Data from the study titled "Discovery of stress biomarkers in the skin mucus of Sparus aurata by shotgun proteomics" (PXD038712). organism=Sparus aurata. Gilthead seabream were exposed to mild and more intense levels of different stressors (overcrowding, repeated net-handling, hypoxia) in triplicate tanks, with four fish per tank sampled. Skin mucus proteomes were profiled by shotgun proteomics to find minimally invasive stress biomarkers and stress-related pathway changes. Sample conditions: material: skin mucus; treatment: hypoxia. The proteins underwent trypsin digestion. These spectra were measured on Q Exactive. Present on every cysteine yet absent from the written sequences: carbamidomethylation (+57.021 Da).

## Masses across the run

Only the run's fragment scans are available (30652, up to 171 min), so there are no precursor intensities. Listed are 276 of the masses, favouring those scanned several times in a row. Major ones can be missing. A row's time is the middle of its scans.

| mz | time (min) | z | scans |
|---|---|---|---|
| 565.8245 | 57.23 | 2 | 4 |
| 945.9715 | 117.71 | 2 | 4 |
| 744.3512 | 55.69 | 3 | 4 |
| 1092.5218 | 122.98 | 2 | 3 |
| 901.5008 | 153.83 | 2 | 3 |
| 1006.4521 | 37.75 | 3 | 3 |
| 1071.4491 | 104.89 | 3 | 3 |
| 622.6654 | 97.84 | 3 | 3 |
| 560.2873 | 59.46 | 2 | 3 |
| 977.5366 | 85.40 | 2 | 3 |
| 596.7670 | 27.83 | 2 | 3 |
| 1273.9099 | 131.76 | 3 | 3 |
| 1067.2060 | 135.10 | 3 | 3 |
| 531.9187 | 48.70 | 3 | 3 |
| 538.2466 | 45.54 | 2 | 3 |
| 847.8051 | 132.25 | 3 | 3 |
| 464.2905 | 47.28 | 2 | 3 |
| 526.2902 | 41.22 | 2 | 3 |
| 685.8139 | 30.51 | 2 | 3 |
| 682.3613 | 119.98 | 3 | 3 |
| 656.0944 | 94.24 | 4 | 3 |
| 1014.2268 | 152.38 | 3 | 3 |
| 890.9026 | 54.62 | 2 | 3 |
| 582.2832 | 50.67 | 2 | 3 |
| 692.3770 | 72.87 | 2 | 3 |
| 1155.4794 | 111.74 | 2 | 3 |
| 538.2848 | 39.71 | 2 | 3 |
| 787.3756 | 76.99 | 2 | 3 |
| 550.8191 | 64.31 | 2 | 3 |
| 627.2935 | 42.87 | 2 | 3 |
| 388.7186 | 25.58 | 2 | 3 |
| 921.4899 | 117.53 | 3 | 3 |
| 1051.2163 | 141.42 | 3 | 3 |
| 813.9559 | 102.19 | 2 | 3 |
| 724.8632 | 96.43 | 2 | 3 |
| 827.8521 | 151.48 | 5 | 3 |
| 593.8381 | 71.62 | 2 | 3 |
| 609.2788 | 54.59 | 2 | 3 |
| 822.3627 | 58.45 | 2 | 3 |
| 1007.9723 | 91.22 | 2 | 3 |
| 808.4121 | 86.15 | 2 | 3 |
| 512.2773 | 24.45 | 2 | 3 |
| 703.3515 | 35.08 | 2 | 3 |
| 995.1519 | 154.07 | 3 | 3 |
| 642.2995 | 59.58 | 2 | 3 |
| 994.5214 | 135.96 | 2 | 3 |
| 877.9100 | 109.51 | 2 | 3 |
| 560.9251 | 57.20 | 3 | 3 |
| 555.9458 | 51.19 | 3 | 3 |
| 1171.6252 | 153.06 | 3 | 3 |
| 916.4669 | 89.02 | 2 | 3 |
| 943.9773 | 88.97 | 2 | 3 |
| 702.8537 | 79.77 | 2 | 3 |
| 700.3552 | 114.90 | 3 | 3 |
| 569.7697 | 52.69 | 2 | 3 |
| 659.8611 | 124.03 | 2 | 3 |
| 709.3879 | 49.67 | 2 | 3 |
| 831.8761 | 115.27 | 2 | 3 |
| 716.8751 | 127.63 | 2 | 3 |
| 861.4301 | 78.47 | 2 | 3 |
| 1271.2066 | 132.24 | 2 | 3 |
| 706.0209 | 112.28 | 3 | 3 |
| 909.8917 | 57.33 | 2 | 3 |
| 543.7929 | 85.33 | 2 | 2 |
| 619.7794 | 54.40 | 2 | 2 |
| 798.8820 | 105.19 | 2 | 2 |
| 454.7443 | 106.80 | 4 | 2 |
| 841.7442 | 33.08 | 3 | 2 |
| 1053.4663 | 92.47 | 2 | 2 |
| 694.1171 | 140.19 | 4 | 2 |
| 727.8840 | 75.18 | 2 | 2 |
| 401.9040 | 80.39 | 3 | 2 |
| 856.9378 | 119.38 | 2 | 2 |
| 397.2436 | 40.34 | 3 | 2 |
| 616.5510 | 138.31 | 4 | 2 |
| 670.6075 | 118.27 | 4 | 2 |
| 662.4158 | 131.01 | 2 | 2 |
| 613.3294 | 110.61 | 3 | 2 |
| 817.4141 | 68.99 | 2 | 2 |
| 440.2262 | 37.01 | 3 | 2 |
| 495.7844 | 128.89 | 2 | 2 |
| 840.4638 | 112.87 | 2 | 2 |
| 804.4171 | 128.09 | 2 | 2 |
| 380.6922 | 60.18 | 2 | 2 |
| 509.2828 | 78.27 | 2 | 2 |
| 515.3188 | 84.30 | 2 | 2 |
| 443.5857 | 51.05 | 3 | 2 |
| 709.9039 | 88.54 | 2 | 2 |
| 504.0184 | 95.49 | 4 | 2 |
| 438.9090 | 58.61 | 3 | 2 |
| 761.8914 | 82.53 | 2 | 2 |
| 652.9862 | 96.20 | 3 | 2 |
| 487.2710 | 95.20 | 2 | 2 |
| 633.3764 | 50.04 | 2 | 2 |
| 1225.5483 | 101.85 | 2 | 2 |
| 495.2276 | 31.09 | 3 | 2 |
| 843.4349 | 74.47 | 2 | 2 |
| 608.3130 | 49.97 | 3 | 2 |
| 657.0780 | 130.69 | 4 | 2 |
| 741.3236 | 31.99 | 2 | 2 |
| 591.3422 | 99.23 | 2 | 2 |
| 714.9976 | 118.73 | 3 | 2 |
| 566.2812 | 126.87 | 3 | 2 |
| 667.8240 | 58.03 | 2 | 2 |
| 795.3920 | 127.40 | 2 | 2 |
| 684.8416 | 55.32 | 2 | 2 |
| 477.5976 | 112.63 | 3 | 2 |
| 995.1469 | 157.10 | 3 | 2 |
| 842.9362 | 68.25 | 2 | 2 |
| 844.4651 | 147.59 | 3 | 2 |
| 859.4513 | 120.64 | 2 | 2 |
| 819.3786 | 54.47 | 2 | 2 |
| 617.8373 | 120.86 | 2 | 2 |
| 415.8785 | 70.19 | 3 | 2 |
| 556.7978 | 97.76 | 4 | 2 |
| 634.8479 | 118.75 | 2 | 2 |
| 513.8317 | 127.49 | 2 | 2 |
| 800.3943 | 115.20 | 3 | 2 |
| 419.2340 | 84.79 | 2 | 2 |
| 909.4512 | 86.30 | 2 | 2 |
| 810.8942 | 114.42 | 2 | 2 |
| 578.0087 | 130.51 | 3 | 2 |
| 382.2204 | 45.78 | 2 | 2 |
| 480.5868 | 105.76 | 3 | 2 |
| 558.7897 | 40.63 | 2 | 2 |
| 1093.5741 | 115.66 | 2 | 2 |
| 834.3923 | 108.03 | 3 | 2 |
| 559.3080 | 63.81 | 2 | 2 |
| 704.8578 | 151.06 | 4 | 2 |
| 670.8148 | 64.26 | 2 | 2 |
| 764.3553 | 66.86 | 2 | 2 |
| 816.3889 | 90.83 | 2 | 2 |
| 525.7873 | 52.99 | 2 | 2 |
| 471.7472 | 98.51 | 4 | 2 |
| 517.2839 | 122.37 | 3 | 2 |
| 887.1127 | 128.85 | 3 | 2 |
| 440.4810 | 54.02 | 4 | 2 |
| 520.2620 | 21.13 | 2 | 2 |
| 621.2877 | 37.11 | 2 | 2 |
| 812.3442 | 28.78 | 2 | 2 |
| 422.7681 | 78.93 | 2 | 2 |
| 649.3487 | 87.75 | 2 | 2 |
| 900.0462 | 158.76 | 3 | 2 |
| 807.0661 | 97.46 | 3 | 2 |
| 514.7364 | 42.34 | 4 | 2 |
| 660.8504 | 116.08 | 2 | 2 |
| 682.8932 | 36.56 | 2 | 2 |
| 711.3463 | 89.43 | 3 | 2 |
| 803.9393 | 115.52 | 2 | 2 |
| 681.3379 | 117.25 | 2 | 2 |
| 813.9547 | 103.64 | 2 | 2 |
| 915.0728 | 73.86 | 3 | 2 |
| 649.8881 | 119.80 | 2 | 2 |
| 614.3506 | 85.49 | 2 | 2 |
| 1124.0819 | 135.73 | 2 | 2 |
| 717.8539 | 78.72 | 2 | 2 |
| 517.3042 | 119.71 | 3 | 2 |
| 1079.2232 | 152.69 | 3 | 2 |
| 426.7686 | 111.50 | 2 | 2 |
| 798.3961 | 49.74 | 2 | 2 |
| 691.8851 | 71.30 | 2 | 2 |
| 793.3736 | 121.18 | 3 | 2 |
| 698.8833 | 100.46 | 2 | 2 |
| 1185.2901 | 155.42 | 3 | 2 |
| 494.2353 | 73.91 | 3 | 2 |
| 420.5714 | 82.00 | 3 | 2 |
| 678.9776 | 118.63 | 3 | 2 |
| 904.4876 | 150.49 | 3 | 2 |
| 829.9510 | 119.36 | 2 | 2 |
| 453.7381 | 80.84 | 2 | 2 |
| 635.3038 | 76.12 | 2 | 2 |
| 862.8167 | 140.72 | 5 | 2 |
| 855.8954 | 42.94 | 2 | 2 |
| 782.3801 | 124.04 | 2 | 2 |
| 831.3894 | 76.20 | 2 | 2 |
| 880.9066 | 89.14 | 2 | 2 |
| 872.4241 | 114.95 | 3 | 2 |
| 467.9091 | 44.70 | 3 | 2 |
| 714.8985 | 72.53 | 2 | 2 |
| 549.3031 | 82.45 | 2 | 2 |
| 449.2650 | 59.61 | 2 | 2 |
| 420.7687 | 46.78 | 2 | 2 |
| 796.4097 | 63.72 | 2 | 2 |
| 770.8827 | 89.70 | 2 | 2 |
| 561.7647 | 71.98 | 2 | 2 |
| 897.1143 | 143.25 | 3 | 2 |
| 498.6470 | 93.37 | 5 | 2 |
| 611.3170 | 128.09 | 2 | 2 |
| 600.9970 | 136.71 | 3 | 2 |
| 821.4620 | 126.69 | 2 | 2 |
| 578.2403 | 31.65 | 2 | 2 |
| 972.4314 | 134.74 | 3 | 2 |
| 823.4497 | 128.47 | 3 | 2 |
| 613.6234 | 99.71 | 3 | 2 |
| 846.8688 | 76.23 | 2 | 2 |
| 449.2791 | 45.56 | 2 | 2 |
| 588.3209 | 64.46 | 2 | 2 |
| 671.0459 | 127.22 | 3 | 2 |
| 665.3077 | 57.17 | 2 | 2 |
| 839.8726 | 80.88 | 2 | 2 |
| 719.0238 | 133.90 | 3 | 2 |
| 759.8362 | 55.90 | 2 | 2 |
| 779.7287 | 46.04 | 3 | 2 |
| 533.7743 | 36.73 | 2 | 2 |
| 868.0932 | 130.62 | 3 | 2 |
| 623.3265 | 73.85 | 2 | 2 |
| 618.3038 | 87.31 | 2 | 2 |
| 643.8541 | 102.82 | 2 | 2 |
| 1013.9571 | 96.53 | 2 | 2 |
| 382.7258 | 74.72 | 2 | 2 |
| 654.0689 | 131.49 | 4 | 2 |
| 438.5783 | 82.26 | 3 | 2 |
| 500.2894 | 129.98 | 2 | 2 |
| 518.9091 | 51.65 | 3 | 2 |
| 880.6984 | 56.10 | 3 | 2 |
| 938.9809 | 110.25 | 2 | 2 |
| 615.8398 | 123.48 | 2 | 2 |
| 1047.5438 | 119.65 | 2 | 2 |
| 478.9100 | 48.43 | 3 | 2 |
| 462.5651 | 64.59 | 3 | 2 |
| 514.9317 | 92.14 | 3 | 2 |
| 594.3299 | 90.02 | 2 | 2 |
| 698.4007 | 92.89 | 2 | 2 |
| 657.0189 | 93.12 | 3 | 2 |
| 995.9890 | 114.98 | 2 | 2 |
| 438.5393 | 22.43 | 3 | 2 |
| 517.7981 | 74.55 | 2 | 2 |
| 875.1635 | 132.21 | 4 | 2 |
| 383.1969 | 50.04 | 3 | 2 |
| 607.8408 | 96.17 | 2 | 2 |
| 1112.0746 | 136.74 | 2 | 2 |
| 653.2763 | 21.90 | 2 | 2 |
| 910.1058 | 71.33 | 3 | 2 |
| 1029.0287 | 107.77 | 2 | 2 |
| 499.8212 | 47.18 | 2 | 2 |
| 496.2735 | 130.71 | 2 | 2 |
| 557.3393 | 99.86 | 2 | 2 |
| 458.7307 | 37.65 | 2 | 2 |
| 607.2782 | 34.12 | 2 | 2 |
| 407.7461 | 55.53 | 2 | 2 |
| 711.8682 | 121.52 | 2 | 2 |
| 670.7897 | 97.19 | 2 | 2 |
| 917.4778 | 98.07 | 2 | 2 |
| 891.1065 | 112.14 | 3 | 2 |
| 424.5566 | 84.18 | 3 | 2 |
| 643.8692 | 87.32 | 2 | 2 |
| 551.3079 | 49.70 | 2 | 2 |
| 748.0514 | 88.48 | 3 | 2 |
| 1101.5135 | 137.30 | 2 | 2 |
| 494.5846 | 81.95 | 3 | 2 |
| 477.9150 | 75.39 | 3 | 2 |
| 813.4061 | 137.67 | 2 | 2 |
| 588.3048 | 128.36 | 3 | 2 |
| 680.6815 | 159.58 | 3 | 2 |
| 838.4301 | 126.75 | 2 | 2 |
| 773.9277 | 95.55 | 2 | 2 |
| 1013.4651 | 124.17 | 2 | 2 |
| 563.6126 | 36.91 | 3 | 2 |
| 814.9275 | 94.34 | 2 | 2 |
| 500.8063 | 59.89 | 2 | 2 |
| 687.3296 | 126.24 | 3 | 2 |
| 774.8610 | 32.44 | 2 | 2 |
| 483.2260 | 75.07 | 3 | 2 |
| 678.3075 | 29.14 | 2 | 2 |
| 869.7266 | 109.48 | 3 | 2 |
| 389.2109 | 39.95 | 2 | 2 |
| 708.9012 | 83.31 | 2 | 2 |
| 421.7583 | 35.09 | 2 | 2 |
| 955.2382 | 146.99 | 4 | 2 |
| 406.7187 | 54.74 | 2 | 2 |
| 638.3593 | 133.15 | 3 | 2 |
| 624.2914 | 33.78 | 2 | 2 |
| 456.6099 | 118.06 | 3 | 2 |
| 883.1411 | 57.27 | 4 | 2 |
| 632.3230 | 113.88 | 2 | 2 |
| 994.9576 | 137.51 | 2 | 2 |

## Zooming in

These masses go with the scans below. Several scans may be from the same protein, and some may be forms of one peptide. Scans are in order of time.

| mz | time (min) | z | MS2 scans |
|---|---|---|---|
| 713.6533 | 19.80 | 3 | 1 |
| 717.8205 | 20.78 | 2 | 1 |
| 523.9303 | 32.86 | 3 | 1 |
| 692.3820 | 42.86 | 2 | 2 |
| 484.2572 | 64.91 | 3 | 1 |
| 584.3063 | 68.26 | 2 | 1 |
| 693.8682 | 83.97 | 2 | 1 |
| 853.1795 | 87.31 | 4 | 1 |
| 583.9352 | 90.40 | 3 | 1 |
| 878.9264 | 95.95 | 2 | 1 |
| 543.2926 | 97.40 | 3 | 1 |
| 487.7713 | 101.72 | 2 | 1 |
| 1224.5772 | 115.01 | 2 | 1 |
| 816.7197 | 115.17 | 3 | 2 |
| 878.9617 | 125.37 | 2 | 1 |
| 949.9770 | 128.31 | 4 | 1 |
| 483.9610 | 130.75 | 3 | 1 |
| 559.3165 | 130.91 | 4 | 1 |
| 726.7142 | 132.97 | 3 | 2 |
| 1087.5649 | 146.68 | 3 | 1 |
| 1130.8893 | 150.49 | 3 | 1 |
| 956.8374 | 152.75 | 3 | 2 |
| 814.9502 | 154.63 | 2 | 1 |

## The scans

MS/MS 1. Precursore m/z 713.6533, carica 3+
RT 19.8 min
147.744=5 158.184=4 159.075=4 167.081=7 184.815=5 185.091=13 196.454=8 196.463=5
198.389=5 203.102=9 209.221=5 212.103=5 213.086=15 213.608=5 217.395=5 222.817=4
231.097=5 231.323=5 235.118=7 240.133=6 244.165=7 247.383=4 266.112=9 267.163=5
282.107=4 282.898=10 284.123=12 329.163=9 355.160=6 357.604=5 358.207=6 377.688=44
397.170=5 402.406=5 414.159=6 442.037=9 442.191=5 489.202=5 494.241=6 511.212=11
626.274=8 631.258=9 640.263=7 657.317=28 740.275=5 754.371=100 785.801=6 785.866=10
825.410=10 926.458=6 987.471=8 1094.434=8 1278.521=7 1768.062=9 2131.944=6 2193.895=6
Peptide: ETAASPHSSEDTTAPPSDNPK
Probability correct: 90%
Source protein: Large ribosomal subunit protein bL9m (mrpl9, A0A671W1T4)
Fragment matches: 159.075 is internal AS | 167.081 is internal SP-H2O | 185.091 is internal SP | 203.102 is a2 | 212.103 is internal NP | 213.086 is b2-H2O | 231.097 is b2 | 235.118 is internal PH | 244.165 is y2 | 284.123 is b3-H2O | 329.163 is y6++ | 355.160 is b4-H2O | 358.207 is y3 | 377.688 is y7++ | 397.170 is internal PPSD | 414.159 is internal PSDN | 442.191 is b5-H2O | 511.212 is internal PPSDN | 657.317 is y6 | 754.371 is y7 | 825.410 is y8 | 926.458 is y9 | 1094.434 is b11-H2O

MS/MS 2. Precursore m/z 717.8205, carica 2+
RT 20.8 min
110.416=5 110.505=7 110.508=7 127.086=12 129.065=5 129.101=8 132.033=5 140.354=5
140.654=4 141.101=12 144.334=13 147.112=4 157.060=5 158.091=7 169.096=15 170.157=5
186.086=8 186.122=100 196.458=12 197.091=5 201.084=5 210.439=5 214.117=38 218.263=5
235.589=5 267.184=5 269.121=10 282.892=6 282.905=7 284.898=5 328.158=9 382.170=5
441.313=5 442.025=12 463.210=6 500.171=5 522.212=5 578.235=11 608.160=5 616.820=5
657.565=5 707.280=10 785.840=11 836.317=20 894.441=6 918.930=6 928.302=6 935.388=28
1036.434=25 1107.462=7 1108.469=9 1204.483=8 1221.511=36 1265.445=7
Peptide: NVNATVEEDNSDK
Probability correct: 99%
Source protein: Trichohyalin-like (LOC115580185, A0A671TIU8)
Fragment matches: 129.101 is y1-H2O | 147.112 is y1 | 158.091 is internal NA-CO | 186.086 is internal NA | 186.122 is a2 | 197.091 is b2-NH3 | 214.117 is b2 | 328.158 is b3 | 382.170 is b4-NH3 | 463.210 is y4 | 578.235 is y5 | 707.280 is y6 | 836.317 is y7 | 935.388 is y8 | 1036.434 is y9 | 1107.462 is y10 | 1108.469 is y10 iso1 | 1204.483 is y11-NH3 | 1221.511 is y11

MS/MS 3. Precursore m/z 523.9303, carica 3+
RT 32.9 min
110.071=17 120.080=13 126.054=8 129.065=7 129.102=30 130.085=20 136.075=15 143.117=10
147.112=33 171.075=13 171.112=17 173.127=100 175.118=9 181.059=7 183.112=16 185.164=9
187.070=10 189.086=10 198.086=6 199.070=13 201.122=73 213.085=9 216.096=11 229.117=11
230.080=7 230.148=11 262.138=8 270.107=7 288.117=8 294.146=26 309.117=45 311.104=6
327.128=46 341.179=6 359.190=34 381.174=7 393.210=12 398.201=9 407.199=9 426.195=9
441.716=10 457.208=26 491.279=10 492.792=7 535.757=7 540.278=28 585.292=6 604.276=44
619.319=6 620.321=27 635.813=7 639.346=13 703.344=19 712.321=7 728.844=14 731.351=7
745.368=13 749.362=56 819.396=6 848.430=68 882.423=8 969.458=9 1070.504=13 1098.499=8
Peptide: LGETVTSHGSIEPDK
Probability correct: 99%
Source protein: Glycylpeptide N-tetradecanoyltransferase (NMT1, A0A671W3B6)
Fragment matches: 110.071 is imm H | 129.102 is y1-H2O | 130.085 is y1-NH3 | 143.117 is a2 | 147.112 is y1 | 171.112 is b2 | 262.138 is y2 | 270.107 is internal GET-H2O | 288.117 is internal GET | 341.179 is y3-H2O | 359.190 is y3 | 441.716 is b9++ | 535.757 is y10++ | 585.292 is y11++ | 635.813 is y12++ | 728.844 is y14++ | 745.368 is y7 | 882.423 is b9 | 969.458 is b10 | 1070.504 is y10

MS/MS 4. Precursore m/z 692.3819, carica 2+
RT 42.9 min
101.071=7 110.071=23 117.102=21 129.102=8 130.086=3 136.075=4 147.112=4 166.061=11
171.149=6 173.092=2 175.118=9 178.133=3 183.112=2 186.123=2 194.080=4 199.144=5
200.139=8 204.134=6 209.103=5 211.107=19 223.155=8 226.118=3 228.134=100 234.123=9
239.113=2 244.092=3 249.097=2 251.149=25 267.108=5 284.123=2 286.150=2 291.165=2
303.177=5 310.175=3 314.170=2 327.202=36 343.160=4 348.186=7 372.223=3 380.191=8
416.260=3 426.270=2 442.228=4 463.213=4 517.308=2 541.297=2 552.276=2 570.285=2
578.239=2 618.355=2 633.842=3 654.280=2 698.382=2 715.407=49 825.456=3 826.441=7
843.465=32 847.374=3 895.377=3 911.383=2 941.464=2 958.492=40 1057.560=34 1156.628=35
Peptide: VQVVDQPTTIQR
Probability correct: 75%
Fragment matches: 101.071 is imm Q | 171.149 is internal VV-CO | 175.118 is y1 | 199.144 is internal VV | 200.139 is a2 | 211.107 is b2-NH3 | 226.118 is internal QP | 228.134 is b2 | 244.092 is internal DQ | 286.150 is y2-NH3 | 303.177 is y2 | 310.175 is b3-NH3 | 314.170 is internal VVD | 327.202 is b3 | 343.160 is internal VDQ | 416.260 is y3 | 426.270 is b4 | 442.228 is internal QVVD | 517.308 is y4 | 541.297 is b5 | 618.355 is y5 | 633.842 is y11-H2O++ | 698.382 is y6-NH3 | 715.407 is y6 | 825.456 is y7-H2O | 826.441 is y7-NH3 | 843.465 is y7 | 941.464 is y8-NH3 | 958.492 is y8 | 1057.560 is y9 | 1156.628 is y10

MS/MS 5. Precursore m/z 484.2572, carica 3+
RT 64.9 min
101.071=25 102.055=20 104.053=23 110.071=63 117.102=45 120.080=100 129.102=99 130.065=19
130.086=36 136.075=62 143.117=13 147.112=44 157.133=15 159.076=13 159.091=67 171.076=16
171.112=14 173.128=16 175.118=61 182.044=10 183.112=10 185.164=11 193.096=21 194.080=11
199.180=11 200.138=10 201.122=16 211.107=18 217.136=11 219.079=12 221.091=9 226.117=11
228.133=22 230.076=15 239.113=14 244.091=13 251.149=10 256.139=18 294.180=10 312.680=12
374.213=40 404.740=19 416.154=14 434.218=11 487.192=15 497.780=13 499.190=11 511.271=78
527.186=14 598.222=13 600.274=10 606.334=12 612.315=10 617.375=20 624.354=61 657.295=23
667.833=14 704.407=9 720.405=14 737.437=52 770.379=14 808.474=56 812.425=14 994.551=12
Peptide: VQDNWALIHAQR
Probability correct: 99%
Source protein: Deoxyribodipyrimidine photo-lyase (cpdp, A0A671ULS9)
Fragment matches: 101.071 is imm Q | 110.071 is imm H | 159.091 is imm W | 175.118 is y1 | 200.138 is a2 | 211.107 is b2-NH3 | 228.133 is b2 | 230.076 is internal DN | 244.091 is internal QD | 251.149 is internal IH | 256.139 is y4++ | 312.680 is y5++ | 374.213 is y3 | 404.740 is y7++ | 416.154 is internal DNW | 487.192 is internal DNWA | 497.780 is y8++ | 511.271 is y4 | 612.315 is y10++ | 624.354 is y5 | 667.833 is y11-NH3++ | 720.405 is y6-NH3 | 737.437 is y6 | 808.474 is y7 | 994.551 is y8

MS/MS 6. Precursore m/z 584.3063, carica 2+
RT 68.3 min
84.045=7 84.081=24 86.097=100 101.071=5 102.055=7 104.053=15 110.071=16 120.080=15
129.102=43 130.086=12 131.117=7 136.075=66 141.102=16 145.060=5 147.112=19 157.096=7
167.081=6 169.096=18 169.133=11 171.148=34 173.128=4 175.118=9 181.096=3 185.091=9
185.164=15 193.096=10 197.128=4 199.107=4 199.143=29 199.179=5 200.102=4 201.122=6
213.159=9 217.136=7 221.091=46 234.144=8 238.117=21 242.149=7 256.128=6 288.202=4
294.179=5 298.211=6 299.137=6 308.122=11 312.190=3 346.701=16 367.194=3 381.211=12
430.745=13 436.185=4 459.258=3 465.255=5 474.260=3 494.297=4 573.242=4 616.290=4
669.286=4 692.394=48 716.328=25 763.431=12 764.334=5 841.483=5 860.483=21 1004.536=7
Peptide: YGSPAPTIFSK
Probability correct: 99%
Source protein: Histidine triad nucleotide binding protein 2 (HINT2, A0A671UHA4)
Fragment matches: 84.081 is imm K-NH3 | 86.097 is imm L/I | 120.080 is imm F | 129.102 is y1-H2O | 130.086 is y1-NH3 | 136.075 is imm Y | 141.102 is internal PA-CO | 145.060 is internal GS | 147.112 is y1 | 157.096 is internal SP-CO | 167.081 is internal SP-H2O | 169.096 is internal PA | 181.096 is internal PT-H2O | 185.091 is internal SP | 193.096 is a2 | 199.107 is internal PT | 221.091 is b2 | 234.144 is y2 | 238.117 is internal SPA-H2O | 256.128 is internal SPA | 294.179 is internal PTI-H2O | 308.122 is b3 | 312.190 is internal PTI | 346.701 is y6++ | 367.194 is internal PAPT | 381.211 is y3 | 430.745 is y8++ | 459.258 is internal PTIF | 465.255 is y9-H2O++ | 474.260 is y9++ | 494.297 is y4 | 692.394 is y6 | 763.431 is y7 | 860.483 is y8 | 1004.536 is y10

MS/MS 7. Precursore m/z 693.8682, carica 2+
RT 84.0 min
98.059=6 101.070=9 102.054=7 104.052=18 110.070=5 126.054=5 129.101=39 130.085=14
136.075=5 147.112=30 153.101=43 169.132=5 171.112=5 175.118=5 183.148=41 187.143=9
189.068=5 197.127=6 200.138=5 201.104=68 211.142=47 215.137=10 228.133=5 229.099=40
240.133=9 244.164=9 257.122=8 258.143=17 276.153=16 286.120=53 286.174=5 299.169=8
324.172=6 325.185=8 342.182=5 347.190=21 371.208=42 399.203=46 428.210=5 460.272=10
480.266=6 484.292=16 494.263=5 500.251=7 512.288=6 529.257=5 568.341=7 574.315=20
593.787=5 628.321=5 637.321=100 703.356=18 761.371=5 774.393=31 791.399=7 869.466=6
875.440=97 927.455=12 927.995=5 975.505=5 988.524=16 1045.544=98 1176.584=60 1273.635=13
Peptide: IPMGITAENLAEK
Probability correct: 99%
Source protein: 3-ketoacyl-CoA thiolase, mitochondrial (ACAA2, A0A0B4KJJ6)
Fragment matches: 102.054 is imm E | 104.052 is imm M | 129.101 is y1-H2O | 130.085 is y1-NH3 | 147.112 is y1 | 171.112 is internal GI | 183.148 is a2 | 187.143 is internal IT-CO | 189.068 is internal MG | 197.127 is internal IT-H2O | 200.138 is internal NL-CO | 201.104 is internal PM-CO | 211.142 is b2 | 215.137 is internal IT | 228.133 is internal NL | 229.099 is internal PM | 258.143 is y2-H2O | 276.153 is y2 | 286.120 is internal PMG | 286.174 is internal ITA | 299.169 is internal NLA | 324.172 is b3-H2O | 342.182 is b3 | 347.190 is y3 | 371.208 is a4 | 399.203 is b4 | 428.210 is internal AENL | 460.272 is y4 | 484.292 is a5 | 500.251 is internal PMGIT | 512.288 is b5 | 574.315 is y5 | 628.321 is y12-H2O++ | 637.321 is y12++ | 703.356 is y6 | 774.393 is y7 | 875.440 is y8 | 927.455 is b9 | 988.524 is y9 | 1045.544 is y10 | 1176.584 is y11 | 1273.635 is y12

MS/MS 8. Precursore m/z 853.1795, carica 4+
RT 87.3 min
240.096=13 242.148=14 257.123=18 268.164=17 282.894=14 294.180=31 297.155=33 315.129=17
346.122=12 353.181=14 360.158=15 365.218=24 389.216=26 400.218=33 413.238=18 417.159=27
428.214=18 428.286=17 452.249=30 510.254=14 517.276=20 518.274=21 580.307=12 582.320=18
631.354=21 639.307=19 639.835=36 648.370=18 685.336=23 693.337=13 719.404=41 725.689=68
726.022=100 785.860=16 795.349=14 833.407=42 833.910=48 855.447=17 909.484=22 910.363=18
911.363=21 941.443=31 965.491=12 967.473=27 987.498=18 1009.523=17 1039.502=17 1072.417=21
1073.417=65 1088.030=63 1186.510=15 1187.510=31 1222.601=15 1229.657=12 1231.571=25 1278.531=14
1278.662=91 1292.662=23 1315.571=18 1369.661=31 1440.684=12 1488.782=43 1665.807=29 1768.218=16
Peptide: unidentified

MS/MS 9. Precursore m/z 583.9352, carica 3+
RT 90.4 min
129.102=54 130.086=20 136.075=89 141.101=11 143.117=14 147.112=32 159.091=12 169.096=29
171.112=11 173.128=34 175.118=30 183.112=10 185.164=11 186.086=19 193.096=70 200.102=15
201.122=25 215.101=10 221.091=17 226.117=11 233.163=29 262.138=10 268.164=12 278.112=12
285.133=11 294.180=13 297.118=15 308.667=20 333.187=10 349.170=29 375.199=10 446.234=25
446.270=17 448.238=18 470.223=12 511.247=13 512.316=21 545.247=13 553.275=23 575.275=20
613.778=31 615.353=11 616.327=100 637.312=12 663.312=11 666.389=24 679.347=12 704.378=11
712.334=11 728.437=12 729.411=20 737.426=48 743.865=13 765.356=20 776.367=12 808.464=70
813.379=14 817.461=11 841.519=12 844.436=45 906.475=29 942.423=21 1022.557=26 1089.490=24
Peptide: GYGFVHFETHEAAER
Probability correct: 99%
Source protein: Polyadenylate-binding protein (pabpc1a, A0A671V875)
Fragment matches: 136.075 is imm Y | 175.118 is y1 | 193.096 is a2 | 221.091 is b2 | 278.112 is b3 | 375.199 is y3 | 446.234 is y4 | 545.247 is y9++ | 575.275 is y5 | 613.778 is y10++ | 663.312 is y11++ | 712.334 is y6 | 765.356 is y13++ | 813.379 is y7 | 942.423 is y8 | 1089.490 is y9
Probably mixed in: KGVNLPGAAVDLPAVSDK/3 at m/z 584.33, with 147.112 is y1 | 262.138 is y2 | 349.170 is y3 | 448.238 is y4 | 512.316 is b5 | 616.327 is y6 | 666.389 is b7 | 729.411 is y7 | 737.426 is b8 | 808.464 is b9 | 844.436 is y8 | 1022.557 is b11

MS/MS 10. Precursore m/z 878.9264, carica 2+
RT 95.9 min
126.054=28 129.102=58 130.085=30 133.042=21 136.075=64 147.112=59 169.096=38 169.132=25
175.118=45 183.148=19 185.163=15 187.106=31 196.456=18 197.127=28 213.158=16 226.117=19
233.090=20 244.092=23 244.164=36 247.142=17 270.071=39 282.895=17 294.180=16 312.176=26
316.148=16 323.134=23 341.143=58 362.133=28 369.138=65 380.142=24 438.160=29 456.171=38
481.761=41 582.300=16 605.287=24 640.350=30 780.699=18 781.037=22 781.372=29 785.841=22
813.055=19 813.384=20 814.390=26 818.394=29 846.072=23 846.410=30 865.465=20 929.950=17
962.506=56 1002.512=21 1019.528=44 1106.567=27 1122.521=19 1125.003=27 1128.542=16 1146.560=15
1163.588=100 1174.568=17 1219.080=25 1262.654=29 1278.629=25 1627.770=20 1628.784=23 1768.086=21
Peptide: YSEVFEAINVTNNEK
Probability correct: 90%
Source protein: non-specific serine/threonine protein kinase (CSNK2A2, A0A671X2K3)
Fragment matches: 129.102 is y1-H2O | 130.085 is y1-NH3 | 136.075 is imm Y | 147.112 is y1 | 233.090 is b2-H2O | 362.133 is b3-H2O | 380.142 is b3 | 605.287 is y5 | 818.394 is y7 | 1002.512 is y9 | 1278.629 is y11

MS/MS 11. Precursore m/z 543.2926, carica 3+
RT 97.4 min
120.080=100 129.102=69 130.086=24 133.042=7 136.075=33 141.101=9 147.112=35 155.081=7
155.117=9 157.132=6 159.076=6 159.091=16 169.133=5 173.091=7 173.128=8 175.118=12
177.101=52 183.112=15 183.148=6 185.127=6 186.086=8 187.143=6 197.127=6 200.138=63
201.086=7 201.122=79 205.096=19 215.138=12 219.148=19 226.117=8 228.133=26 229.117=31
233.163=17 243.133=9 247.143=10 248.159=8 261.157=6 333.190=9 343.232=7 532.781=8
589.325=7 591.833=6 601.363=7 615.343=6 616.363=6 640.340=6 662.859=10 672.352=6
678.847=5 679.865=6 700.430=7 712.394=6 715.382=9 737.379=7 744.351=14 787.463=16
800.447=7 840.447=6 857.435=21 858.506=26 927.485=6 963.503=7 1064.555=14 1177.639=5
Peptide: GFVFITYKEEAPVK
Probability correct: 90%
Source protein: Heterogeneous nuclear ribonucleoprotein A/B (HNRNPAB, A0A671VDB1)
Fragment matches: 120.080 is imm F | 129.102 is y1-H2O | 130.086 is y1-NH3 | 136.075 is imm Y | 147.112 is y1 | 177.101 is a2 | 205.096 is b2 | 343.232 is y3 | 532.781 is y9++ | 589.325 is y10++ | 662.859 is y11++ | 672.352 is y6 | 712.394 is y12++ | 800.447 is y7 | 963.503 is y8 | 1064.555 is y9 | 1177.639 is y10

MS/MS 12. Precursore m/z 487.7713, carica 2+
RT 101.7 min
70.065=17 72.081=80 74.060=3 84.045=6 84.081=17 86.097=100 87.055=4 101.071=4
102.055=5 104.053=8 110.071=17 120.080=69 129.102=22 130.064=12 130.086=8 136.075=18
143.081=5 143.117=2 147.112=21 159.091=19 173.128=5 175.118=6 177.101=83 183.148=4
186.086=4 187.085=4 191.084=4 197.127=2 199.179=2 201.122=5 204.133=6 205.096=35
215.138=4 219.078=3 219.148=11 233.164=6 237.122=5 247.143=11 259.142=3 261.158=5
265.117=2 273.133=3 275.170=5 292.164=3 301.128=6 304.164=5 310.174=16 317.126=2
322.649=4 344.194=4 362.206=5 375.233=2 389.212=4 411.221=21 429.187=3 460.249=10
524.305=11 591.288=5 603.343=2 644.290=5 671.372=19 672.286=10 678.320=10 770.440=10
Against scan 11, this peptide measures about 653.33 Da lighter. Shared peaks include scan 11's b2 and y1. Shifted by that mass: that scan's y8 to 310.174 (y2 here), y9 to 411.221 (y3 here), y10 to 524.305 (y4 here).
Peptide: GFVFITYK
Probability correct: 99%
Source protein: Heterogeneous nuclear ribonucleoprotein A/B (HNRNPAB, A0A671VDB1)
Fragment matches: 72.081 is imm V | 74.060 is imm T | 84.081 is imm K-NH3 | 86.097 is imm L/I | 120.080 is imm F | 129.102 is y1-H2O | 130.086 is y1-NH3 | 136.075 is imm Y | 147.112 is y1 | 177.101 is a2 | 187.085 is b2-H2O | 197.127 is internal IT-H2O | 205.096 is b2 | 215.138 is internal IT | 219.148 is internal FV-CO | 233.164 is internal FI-CO | 237.122 is internal TY-CO | 247.143 is internal FV | 261.158 is internal FI | 265.117 is internal TY | 292.164 is y2-H2O | 304.164 is b3 | 310.174 is y2 | 344.194 is internal FIT-H2O | 362.206 is internal FIT | 411.221 is y3 | 524.305 is y4 | 671.372 is y5 | 770.440 is y6
Probably mixed in: HYGAGWLSMANAGK/3 at m/z 488.23, with 204.133 is y2 | 275.170 is y3 | 301.128 is b2 | 389.212 is y4 | 429.187 is b4 | 460.249 is y5 | 591.288 is y6 | 672.286 is b6 | 678.320 is y7

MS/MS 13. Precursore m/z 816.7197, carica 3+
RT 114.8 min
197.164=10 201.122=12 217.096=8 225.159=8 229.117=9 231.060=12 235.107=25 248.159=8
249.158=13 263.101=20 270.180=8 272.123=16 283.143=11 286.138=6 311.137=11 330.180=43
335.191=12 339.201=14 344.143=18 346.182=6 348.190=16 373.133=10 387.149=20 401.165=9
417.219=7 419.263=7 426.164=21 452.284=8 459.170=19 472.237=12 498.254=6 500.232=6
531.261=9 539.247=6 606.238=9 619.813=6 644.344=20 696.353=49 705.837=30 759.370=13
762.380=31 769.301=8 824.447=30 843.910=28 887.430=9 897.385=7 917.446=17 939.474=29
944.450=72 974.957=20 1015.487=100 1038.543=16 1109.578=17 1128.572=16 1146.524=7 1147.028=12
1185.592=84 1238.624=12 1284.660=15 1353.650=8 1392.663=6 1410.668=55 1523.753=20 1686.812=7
Peptide: GVDDLDFYIGDEAVDKPTYSTK
Probability correct: 99%
Source protein: a variant or close relative of Uncharacterized protein (LOC115576991, A0A671WX96)
Fragment matches: 248.159 is y2 | 272.123 is b3 | 286.138 is internal IGD | 335.191 is y3 | 344.143 is internal DDL | 373.133 is internal GDEA | 387.149 is b4 | 426.164 is internal DFY | 459.170 is internal DDLD | 472.237 is a5 | 498.254 is y4 | 500.232 is b5 | 539.247 is internal LDFY | 619.813 is y11++ | 696.353 is y6 | 705.837 is y13++ | 762.380 is y14++ | 824.447 is y7 | 843.910 is y15++ | 917.446 is y16++ | 939.474 is y8 | 974.957 is y17++ | 1038.543 is y9 | 1109.578 is y10 | 1146.524 is y20++ | 1147.028 is y20++ iso1 | 1238.624 is y11 | 1353.650 is y12 | 1392.663 is y13-H2O | 1410.668 is y13 | 1523.753 is y14 | 1686.812 is y15

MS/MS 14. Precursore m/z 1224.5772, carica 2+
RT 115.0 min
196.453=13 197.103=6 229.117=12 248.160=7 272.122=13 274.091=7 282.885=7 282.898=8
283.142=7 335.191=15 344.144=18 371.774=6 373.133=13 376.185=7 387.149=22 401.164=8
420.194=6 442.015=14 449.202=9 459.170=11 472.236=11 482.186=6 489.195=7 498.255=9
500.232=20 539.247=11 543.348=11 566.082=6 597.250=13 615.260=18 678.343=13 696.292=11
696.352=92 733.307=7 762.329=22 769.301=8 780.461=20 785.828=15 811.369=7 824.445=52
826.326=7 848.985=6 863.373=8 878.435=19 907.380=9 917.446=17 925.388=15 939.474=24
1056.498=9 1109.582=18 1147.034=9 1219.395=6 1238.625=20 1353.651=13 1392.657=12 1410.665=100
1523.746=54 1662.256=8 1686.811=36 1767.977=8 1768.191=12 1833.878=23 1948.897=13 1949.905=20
Same neutral mass as scan 13, at another charge and at about the same time. Recurring here: that scan's y8, y10, y11, y12, y13, y14, y15 and y16++.
Peptide: GVDDLDFYIGDEAVDKPTYSTK
Probability correct: 99%
Source protein: a variant or close relative of Uncharacterized protein (LOC115576991, A0A671WX96)
Fragment matches: 229.117 is internal DL | 248.160 is y2 | 272.122 is b3 | 335.191 is y3 | 344.144 is internal DDL | 373.133 is internal GDEA | 376.185 is internal LDF | 387.149 is b4 | 449.202 is internal YIGD | 459.170 is internal DDLD | 472.236 is a5 | 498.255 is y4 | 500.232 is b5 | 539.247 is internal LDFY | 597.250 is b6-H2O | 615.260 is b6 | 678.343 is y6-H2O | 696.352 is y6 | 762.329 is b7 | 824.445 is y7 | 907.380 is b8-H2O | 917.446 is y16++ | 925.388 is b8 | 939.474 is y8 | 1109.582 is y10 | 1238.625 is y11 | 1353.651 is y12 | 1392.657 is y13-H2O | 1410.665 is y13 | 1523.746 is y14 | 1686.811 is y15 | 1833.878 is y16 | 1948.897 is y17 | 1949.905 is y17 iso1

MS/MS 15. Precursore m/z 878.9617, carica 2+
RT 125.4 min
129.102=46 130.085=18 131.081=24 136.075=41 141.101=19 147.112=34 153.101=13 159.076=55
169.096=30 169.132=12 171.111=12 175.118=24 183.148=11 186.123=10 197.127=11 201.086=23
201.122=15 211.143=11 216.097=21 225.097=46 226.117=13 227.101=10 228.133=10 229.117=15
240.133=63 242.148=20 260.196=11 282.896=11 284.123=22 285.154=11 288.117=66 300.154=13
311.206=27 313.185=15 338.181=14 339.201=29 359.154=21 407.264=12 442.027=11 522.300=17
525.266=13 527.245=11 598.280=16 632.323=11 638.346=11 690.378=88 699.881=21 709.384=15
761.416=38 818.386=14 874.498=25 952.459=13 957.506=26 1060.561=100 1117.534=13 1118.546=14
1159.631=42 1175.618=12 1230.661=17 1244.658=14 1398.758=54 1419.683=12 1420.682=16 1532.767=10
Peptide: SAEAPAAVGELAPADFLK
Probability correct: 99%
Source protein: Putative protein-lysine deacylase ABHD14B (ABHD14B, A0A671W9Q2)
Fragment matches: 129.102 is y1-H2O | 130.085 is y1-NH3 | 131.081 is a2 | 141.101 is internal AP-CO | 147.112 is y1 | 159.076 is b2 | 169.096 is internal AP | 171.111 is internal AV | 201.086 is internal AE | 228.133 is internal AVG | 240.133 is internal APA | 242.148 is internal AAV | 260.196 is y2 | 284.123 is internal PAD | 288.117 is b3 | 300.154 is internal GEL | 339.201 is internal PAAV | 359.154 is b4 | 407.264 is y3 | 525.266 is internal PAAVGE | 527.245 is b6 | 598.280 is b7 | 690.378 is y6 | 699.881 is y14++ | 761.416 is y7 | 874.498 is y8 | 1060.561 is y10 | 1159.631 is y11 | 1230.661 is y12 | 1398.758 is y14

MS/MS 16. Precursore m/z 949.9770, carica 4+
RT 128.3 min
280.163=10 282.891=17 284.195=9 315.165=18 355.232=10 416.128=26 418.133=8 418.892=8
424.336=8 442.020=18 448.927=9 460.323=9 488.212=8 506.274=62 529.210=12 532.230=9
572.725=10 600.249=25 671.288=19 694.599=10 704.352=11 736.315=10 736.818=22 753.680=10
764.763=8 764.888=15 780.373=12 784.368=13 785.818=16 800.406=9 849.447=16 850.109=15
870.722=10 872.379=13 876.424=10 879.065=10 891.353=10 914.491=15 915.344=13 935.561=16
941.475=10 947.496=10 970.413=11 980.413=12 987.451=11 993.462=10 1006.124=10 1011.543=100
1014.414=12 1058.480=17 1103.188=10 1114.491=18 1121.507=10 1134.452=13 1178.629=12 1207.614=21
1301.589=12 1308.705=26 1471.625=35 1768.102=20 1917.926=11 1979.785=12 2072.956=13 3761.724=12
Peptide: LQLNKPQLPLGSSSDSDGSGSGTTCPSLPPLTADELR isolated at M+1
Probability correct: 60%
Source protein: Adenosine deaminase RNA specific (adar, A0A671WCS5), if the peptide is right
Fragment matches: 355.232 is b3 | 506.274 is y9++ | 704.352 is y6 | 800.406 is y7-NH3 | 914.491 is y8 | 935.561 is b8 | 1011.543 is y9 | 1308.705 is y12

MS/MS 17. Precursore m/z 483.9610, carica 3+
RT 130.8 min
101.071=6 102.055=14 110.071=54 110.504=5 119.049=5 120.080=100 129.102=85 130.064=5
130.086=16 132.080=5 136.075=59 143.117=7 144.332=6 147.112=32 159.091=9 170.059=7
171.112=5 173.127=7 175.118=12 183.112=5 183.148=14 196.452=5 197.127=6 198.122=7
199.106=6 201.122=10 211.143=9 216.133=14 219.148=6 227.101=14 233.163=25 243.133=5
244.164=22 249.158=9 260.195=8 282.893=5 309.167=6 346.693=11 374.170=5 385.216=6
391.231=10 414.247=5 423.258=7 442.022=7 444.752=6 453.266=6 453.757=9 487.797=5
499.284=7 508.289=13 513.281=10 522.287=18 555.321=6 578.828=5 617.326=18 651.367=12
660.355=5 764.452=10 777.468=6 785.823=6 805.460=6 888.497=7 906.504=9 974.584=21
Peptide: LFSKPILEVYLK
Probability correct: 98%
Source protein: Rapunzel (rpz, A0A671W1X8)
Fragment matches: 102.055 is imm E | 120.080 is imm F | 129.102 is y1-H2O | 130.086 is y1-NH3 | 136.075 is imm Y | 147.112 is y1 | 233.163 is a2 | 260.195 is y2 | 423.258 is y3 | 453.266 is internal PILE | 487.797 is y8++ | 555.321 is b5-H2O | 651.367 is y5 | 764.452 is y6 | 974.584 is y8

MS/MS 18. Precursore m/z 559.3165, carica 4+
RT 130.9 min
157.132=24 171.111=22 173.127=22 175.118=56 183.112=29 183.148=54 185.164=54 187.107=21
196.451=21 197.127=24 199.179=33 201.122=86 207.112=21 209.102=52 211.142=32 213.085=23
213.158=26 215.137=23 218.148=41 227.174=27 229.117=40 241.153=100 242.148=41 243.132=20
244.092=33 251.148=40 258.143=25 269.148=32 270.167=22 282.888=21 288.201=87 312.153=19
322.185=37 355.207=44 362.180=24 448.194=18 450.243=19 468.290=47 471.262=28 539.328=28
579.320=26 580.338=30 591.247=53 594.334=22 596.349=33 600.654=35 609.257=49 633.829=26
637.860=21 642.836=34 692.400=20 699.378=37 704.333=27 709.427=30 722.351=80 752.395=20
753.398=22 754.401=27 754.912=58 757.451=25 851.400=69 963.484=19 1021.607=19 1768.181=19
Peptide: EVHDQLLQLHALQLQLHAK
Probability correct: 99%
Source protein: Golgi-associated PDZ and coiled-coil motif-containing protein (GOPC, A0A671V0J4)
Fragment matches: 201.122 is a2 | 218.148 is y2 | 229.117 is b2 | 322.185 is internal LHA | 355.207 is y3 | 450.243 is internal QLHA | 468.290 is y4 | 579.320 is y5-NH3 | 591.247 is b5-H2O | 596.349 is y5 | 609.257 is b5 | 633.829 is b11-H2O++ | 642.836 is b11++ | 692.400 is y6-NH3 | 699.378 is b12++ | 704.333 is b6-H2O | 709.427 is y6 | 722.351 is b6 | 754.401 is b13-H2O++ | 963.484 is b8 | 1021.607 is y9

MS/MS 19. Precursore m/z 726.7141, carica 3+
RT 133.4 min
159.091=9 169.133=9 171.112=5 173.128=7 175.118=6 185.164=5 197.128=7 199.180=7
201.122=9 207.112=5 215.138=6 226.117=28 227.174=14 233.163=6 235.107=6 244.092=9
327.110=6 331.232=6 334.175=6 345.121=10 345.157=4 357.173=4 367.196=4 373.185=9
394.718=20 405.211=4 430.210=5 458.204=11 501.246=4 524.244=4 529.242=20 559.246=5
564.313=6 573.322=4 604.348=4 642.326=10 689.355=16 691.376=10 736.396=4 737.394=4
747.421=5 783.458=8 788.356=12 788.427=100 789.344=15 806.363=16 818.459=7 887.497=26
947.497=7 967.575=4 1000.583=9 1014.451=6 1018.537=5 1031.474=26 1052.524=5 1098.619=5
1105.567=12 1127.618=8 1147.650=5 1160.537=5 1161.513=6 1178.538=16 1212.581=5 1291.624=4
Peptide: LGYAGNTEPQFIVPSCIAIK
Probability correct: 99%
Source protein: a variant or close relative of Uncharacterized protein (LOC115576991, A0A671WX96)
Fragment matches: 169.133 is internal VP-CO | 171.112 is b2 | 197.128 is internal VP | 207.112 is internal YA-CO | 226.117 is internal PQ | 235.107 is internal YA | 327.110 is internal PSC-H2O | 331.232 is y3 | 334.175 is b3 | 345.121 is internal PSC | 345.157 is internal CIA | 373.185 is internal PQF | 394.718 is y7++ | 405.211 is b4 | 458.204 is internal PSCI | 529.242 is internal PSCIA | 559.246 is b6-NH3 | 604.348 is y5 | 642.326 is internal PSCIAI | 691.376 is y6 | 788.356 is b8-H2O | 788.427 is y7 | 789.344 is b8-NH3 | 806.363 is b8 | 887.497 is y8 | 1000.583 is y9 | 1014.451 is b10-NH3 | 1031.474 is b10 | 1147.650 is y10 | 1160.537 is b11-H2O | 1161.513 is b11-NH3 | 1178.538 is b11 | 1291.624 is b12

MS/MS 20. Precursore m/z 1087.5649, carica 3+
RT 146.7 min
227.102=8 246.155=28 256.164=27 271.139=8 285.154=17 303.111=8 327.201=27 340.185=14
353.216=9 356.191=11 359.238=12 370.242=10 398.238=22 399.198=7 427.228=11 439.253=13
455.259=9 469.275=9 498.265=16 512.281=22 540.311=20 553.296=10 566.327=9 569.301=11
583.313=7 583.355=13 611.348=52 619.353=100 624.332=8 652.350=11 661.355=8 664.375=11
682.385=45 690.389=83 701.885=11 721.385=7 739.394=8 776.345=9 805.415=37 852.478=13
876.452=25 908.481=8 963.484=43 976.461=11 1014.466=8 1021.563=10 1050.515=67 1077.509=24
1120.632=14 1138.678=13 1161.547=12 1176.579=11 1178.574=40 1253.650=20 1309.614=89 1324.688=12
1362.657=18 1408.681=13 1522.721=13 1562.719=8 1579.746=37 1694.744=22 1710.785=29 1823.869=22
Peptide: AALAAGGVAPELVNSVIM[Oxidation]GNVMQSSADAPYIAR isolated at M+1
Probability correct: 90%
Source protein: 3-ketoacyl-CoA thiolase, mitochondrial (ACAA2, A0A0B4KJJ6)
Fragment matches: 227.102 is internal PE | 246.155 is y2 | 256.164 is b3 | 271.139 is internal GNV | 285.154 is internal AGGV | 327.201 is b4 | 340.185 is internal PEL | 359.238 is y3 | 370.242 is a5 | 398.238 is b5 | 439.253 is internal PELV | 455.259 is b6 | 512.281 is b7 | 553.296 is internal PELVN | 583.355 is a8 | 611.348 is b8 | 619.353 is y5 | 664.375 is b9-H2O | 682.385 is b9 | 690.389 is y6 | 805.415 is y7 | 876.452 is y8 | 908.481 is b11 | 963.484 is y9 | 1021.563 is b12 | 1050.515 is y10 | 1120.632 is b13 | 1161.547 is y11-NH3 | 1176.579 is y22++ | 1178.574 is y11 | 1309.614 is y12 | 1408.681 is y13 | 1522.721 is y14 | 1562.719 is y15-NH3 | 1579.746 is y15

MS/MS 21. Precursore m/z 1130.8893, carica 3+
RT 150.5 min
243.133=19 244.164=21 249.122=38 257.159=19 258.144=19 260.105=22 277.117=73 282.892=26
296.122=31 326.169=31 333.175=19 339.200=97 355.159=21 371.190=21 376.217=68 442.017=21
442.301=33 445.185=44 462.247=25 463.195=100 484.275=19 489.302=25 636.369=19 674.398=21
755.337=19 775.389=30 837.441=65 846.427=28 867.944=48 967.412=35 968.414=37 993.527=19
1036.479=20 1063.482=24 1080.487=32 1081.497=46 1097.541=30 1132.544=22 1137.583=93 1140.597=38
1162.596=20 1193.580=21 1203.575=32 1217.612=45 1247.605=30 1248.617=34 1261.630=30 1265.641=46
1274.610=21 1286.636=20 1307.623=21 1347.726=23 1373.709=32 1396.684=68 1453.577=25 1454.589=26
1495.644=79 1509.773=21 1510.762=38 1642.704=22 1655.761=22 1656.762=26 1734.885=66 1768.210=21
Peptide: EFWLPDTFGYSAQLPQIMQGSGVSNFLTQK isolated at M+1
Probability correct: 90%
Source protein: Alpha-mannosidase 2C1 (man2c1, A0A671UPM0)
Fragment matches: 249.122 is a2 | 257.159 is y2-H2O | 258.144 is y2-NH3 | 260.105 is internal MQ | 277.117 is b2 | 326.169 is internal LPD | 339.200 is internal QLP | 376.217 is y3 | 445.185 is b3-H2O | 463.195 is b3 | 489.302 is y4 | 636.369 is y5 | 837.441 is y7 | 867.944 is y16++ | 993.527 is y9 | 1036.479 is b8 | 1137.583 is y11 | 1248.617 is y12-NH3 | 1265.641 is y12 | 1396.684 is y13 | 1509.773 is y14 | 1655.761 is b14 | 1656.762 is b14 iso1 | 1734.885 is y16

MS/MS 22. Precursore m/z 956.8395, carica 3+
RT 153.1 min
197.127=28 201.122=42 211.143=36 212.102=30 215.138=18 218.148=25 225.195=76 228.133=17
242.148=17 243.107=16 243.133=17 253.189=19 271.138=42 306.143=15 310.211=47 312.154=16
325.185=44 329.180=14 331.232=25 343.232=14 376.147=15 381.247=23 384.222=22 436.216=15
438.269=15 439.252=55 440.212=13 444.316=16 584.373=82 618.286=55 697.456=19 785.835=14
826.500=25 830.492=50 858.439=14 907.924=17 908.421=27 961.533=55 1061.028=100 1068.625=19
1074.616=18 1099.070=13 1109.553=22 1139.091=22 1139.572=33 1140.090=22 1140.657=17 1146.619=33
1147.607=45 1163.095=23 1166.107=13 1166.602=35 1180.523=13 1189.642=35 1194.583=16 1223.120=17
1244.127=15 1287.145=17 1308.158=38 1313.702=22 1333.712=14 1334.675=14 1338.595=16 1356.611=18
Peptide: AAYSFYNVHTTTPLLDLMSDALILAK
Probability correct: 90%
Source protein: Glycylpeptide N-tetradecanoyltransferase (NMT1, A0A671W3B6)
Fragment matches: 201.122 is y2-NH3 | 218.148 is y2 | 306.143 is b3 | 331.232 is y3 | 444.316 is y4 | 830.492 is y8 | 961.533 is y9 | 1074.616 is y10 | 1189.642 is y11 | 1338.595 is b12-H2O | 1356.611 is b12

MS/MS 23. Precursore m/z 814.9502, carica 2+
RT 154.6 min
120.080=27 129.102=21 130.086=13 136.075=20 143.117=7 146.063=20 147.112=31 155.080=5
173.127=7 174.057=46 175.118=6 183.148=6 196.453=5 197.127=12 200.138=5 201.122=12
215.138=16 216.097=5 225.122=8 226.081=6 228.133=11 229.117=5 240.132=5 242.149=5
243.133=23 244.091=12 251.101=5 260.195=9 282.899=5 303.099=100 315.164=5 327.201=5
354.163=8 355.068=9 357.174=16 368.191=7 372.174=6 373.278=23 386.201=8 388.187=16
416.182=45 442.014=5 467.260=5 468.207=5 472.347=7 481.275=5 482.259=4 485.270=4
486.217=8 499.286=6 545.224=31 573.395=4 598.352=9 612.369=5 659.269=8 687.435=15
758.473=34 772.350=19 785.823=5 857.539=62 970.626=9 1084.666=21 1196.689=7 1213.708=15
Peptide: [Acetyl]-MELENIVANTVLLK
Probability correct: 95%
Source protein: G protein-coupled receptor kinase (grk5l, A0A671VTQ4)
Fragment matches: 129.102 is y1-H2O | 130.086 is y1-NH3 | 146.063 is a1 | 147.112 is y1 | 173.127 is internal TV-CO | 174.057 is b1 | 200.138 is internal NI-CO | 201.122 is internal TV | 215.138 is internal EL-CO | 216.097 is internal NT | 225.122 is internal EL-H2O | 226.081 is internal EN-H2O | 228.133 is internal NI | 243.133 is internal EL | 244.091 is internal EN | 260.195 is y2 | 303.099 is b2 | 315.164 is internal NTV | 327.201 is internal NIV | 354.163 is internal ELE-H2O | 357.174 is internal LEN | 372.174 is internal ELE | 373.278 is y3 | 386.201 is internal VANT | 388.187 is a3 | 416.182 is b3 | 472.347 is y4 | 486.217 is internal ELEN | 545.224 is b4 | 573.395 is y5 | 598.352 is y11-H2O++ | 659.269 is b5 | 687.435 is y6 | 758.473 is y7 | 772.350 is b6 | 857.539 is y8 | 970.626 is y9 | 1084.666 is y10 | 1196.689 is y11-NH3 | 1213.708 is y11

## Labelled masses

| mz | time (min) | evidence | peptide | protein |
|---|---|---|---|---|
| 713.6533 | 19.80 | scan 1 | ETAASPHSSEDTTAPPSDNPK | mrpl9 |
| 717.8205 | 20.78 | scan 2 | NVNATVEEDNSDK | Trichohyalin-like (A0A671TIU8) |
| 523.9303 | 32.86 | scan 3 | LGETVTSHGSIEPDK | NMT1 |
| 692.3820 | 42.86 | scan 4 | VQVVDQPTTIQR (uncertain) | - |
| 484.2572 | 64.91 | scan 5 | VQDNWALIHAQR | cpdp |
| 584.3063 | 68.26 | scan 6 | YGSPAPTIFSK | HINT2 |
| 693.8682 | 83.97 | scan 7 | IPMGITAENLAEK | ACAA2 |
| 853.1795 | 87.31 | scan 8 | unassigned | - |
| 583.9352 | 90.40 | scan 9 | GYGFVHFETHEAAER | pabpc1a |
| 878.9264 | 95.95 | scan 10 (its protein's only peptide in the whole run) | YSEVFEAINVTNNEK | CSNK2A2 (rests on one peptide) |
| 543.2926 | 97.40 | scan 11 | GFVFITYKEEAPVK | HNRNPAB |
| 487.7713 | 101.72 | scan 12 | GFVFITYK | HNRNPAB |
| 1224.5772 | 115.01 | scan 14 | GVDDLDFYIGDEAVDKPTYSTK | a variant or close relative of Uncharacterized protein (A0A671WX96) |
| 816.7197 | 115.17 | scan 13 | GVDDLDFYIGDEAVDKPTYSTK | a variant or close relative of Uncharacterized protein (A0A671WX96) |
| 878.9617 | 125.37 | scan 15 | SAEAPAAVGELAPADFLK | ABHD14B |
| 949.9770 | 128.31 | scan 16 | LQLNKPQLPLGSSSDSDGSGSGTTCPSLPPLTADELR isolated at M+1 (uncertain) | adar, if the peptide is right |
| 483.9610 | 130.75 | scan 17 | LFSKPILEVYLK | rpz |
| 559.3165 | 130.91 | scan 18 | EVHDQLLQLHALQLQLHAK | GOPC |
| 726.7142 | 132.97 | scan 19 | LGYAGNTEPQFIVPSCIAIK | a variant or close relative of Uncharacterized protein (A0A671WX96) |
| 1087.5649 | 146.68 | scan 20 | AALAAGGVAPELVNSVIM[Oxidation]GNVMQSSADAPYIAR isolated at M+1 | ACAA2 |
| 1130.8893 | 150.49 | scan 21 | EFWLPDTFGYSAQLPQIMQGSGVSNFLTQK isolated at M+1 | man2c1 |
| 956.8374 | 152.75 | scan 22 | AAYSFYNVHTTTPLLDLMSDALILAK | NMT1 |
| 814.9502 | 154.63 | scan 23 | [Acetyl]-MELENIVANTVLLK | grk5l |

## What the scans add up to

- Scans 3 and 22: 2 peptides of Glycylpeptide N-tetradecanoyltransferase (NMT1, A0A671W3B6). These scans cover residues 120-134 and 409-434 of its 487 residues.
- Scans 7 and 20: 2 peptides of 3-ketoacyl-CoA thiolase, mitochondrial (ACAA2, A0A0B4KJJ6). These scans cover residues 39-71 and 159-171 of its 396 residues.
- Scans 11 and 12: 2 peptides of Heterogeneous nuclear ribonucleoprotein A/B (HNRNPAB, A0A671VDB1). These scans cover residues 198-211 of its 330 residues.
- Scans 13, 14 and 19: 2 peptides of Uncharacterized protein (LOC115576991, A0A671WX96) or of its close relatives.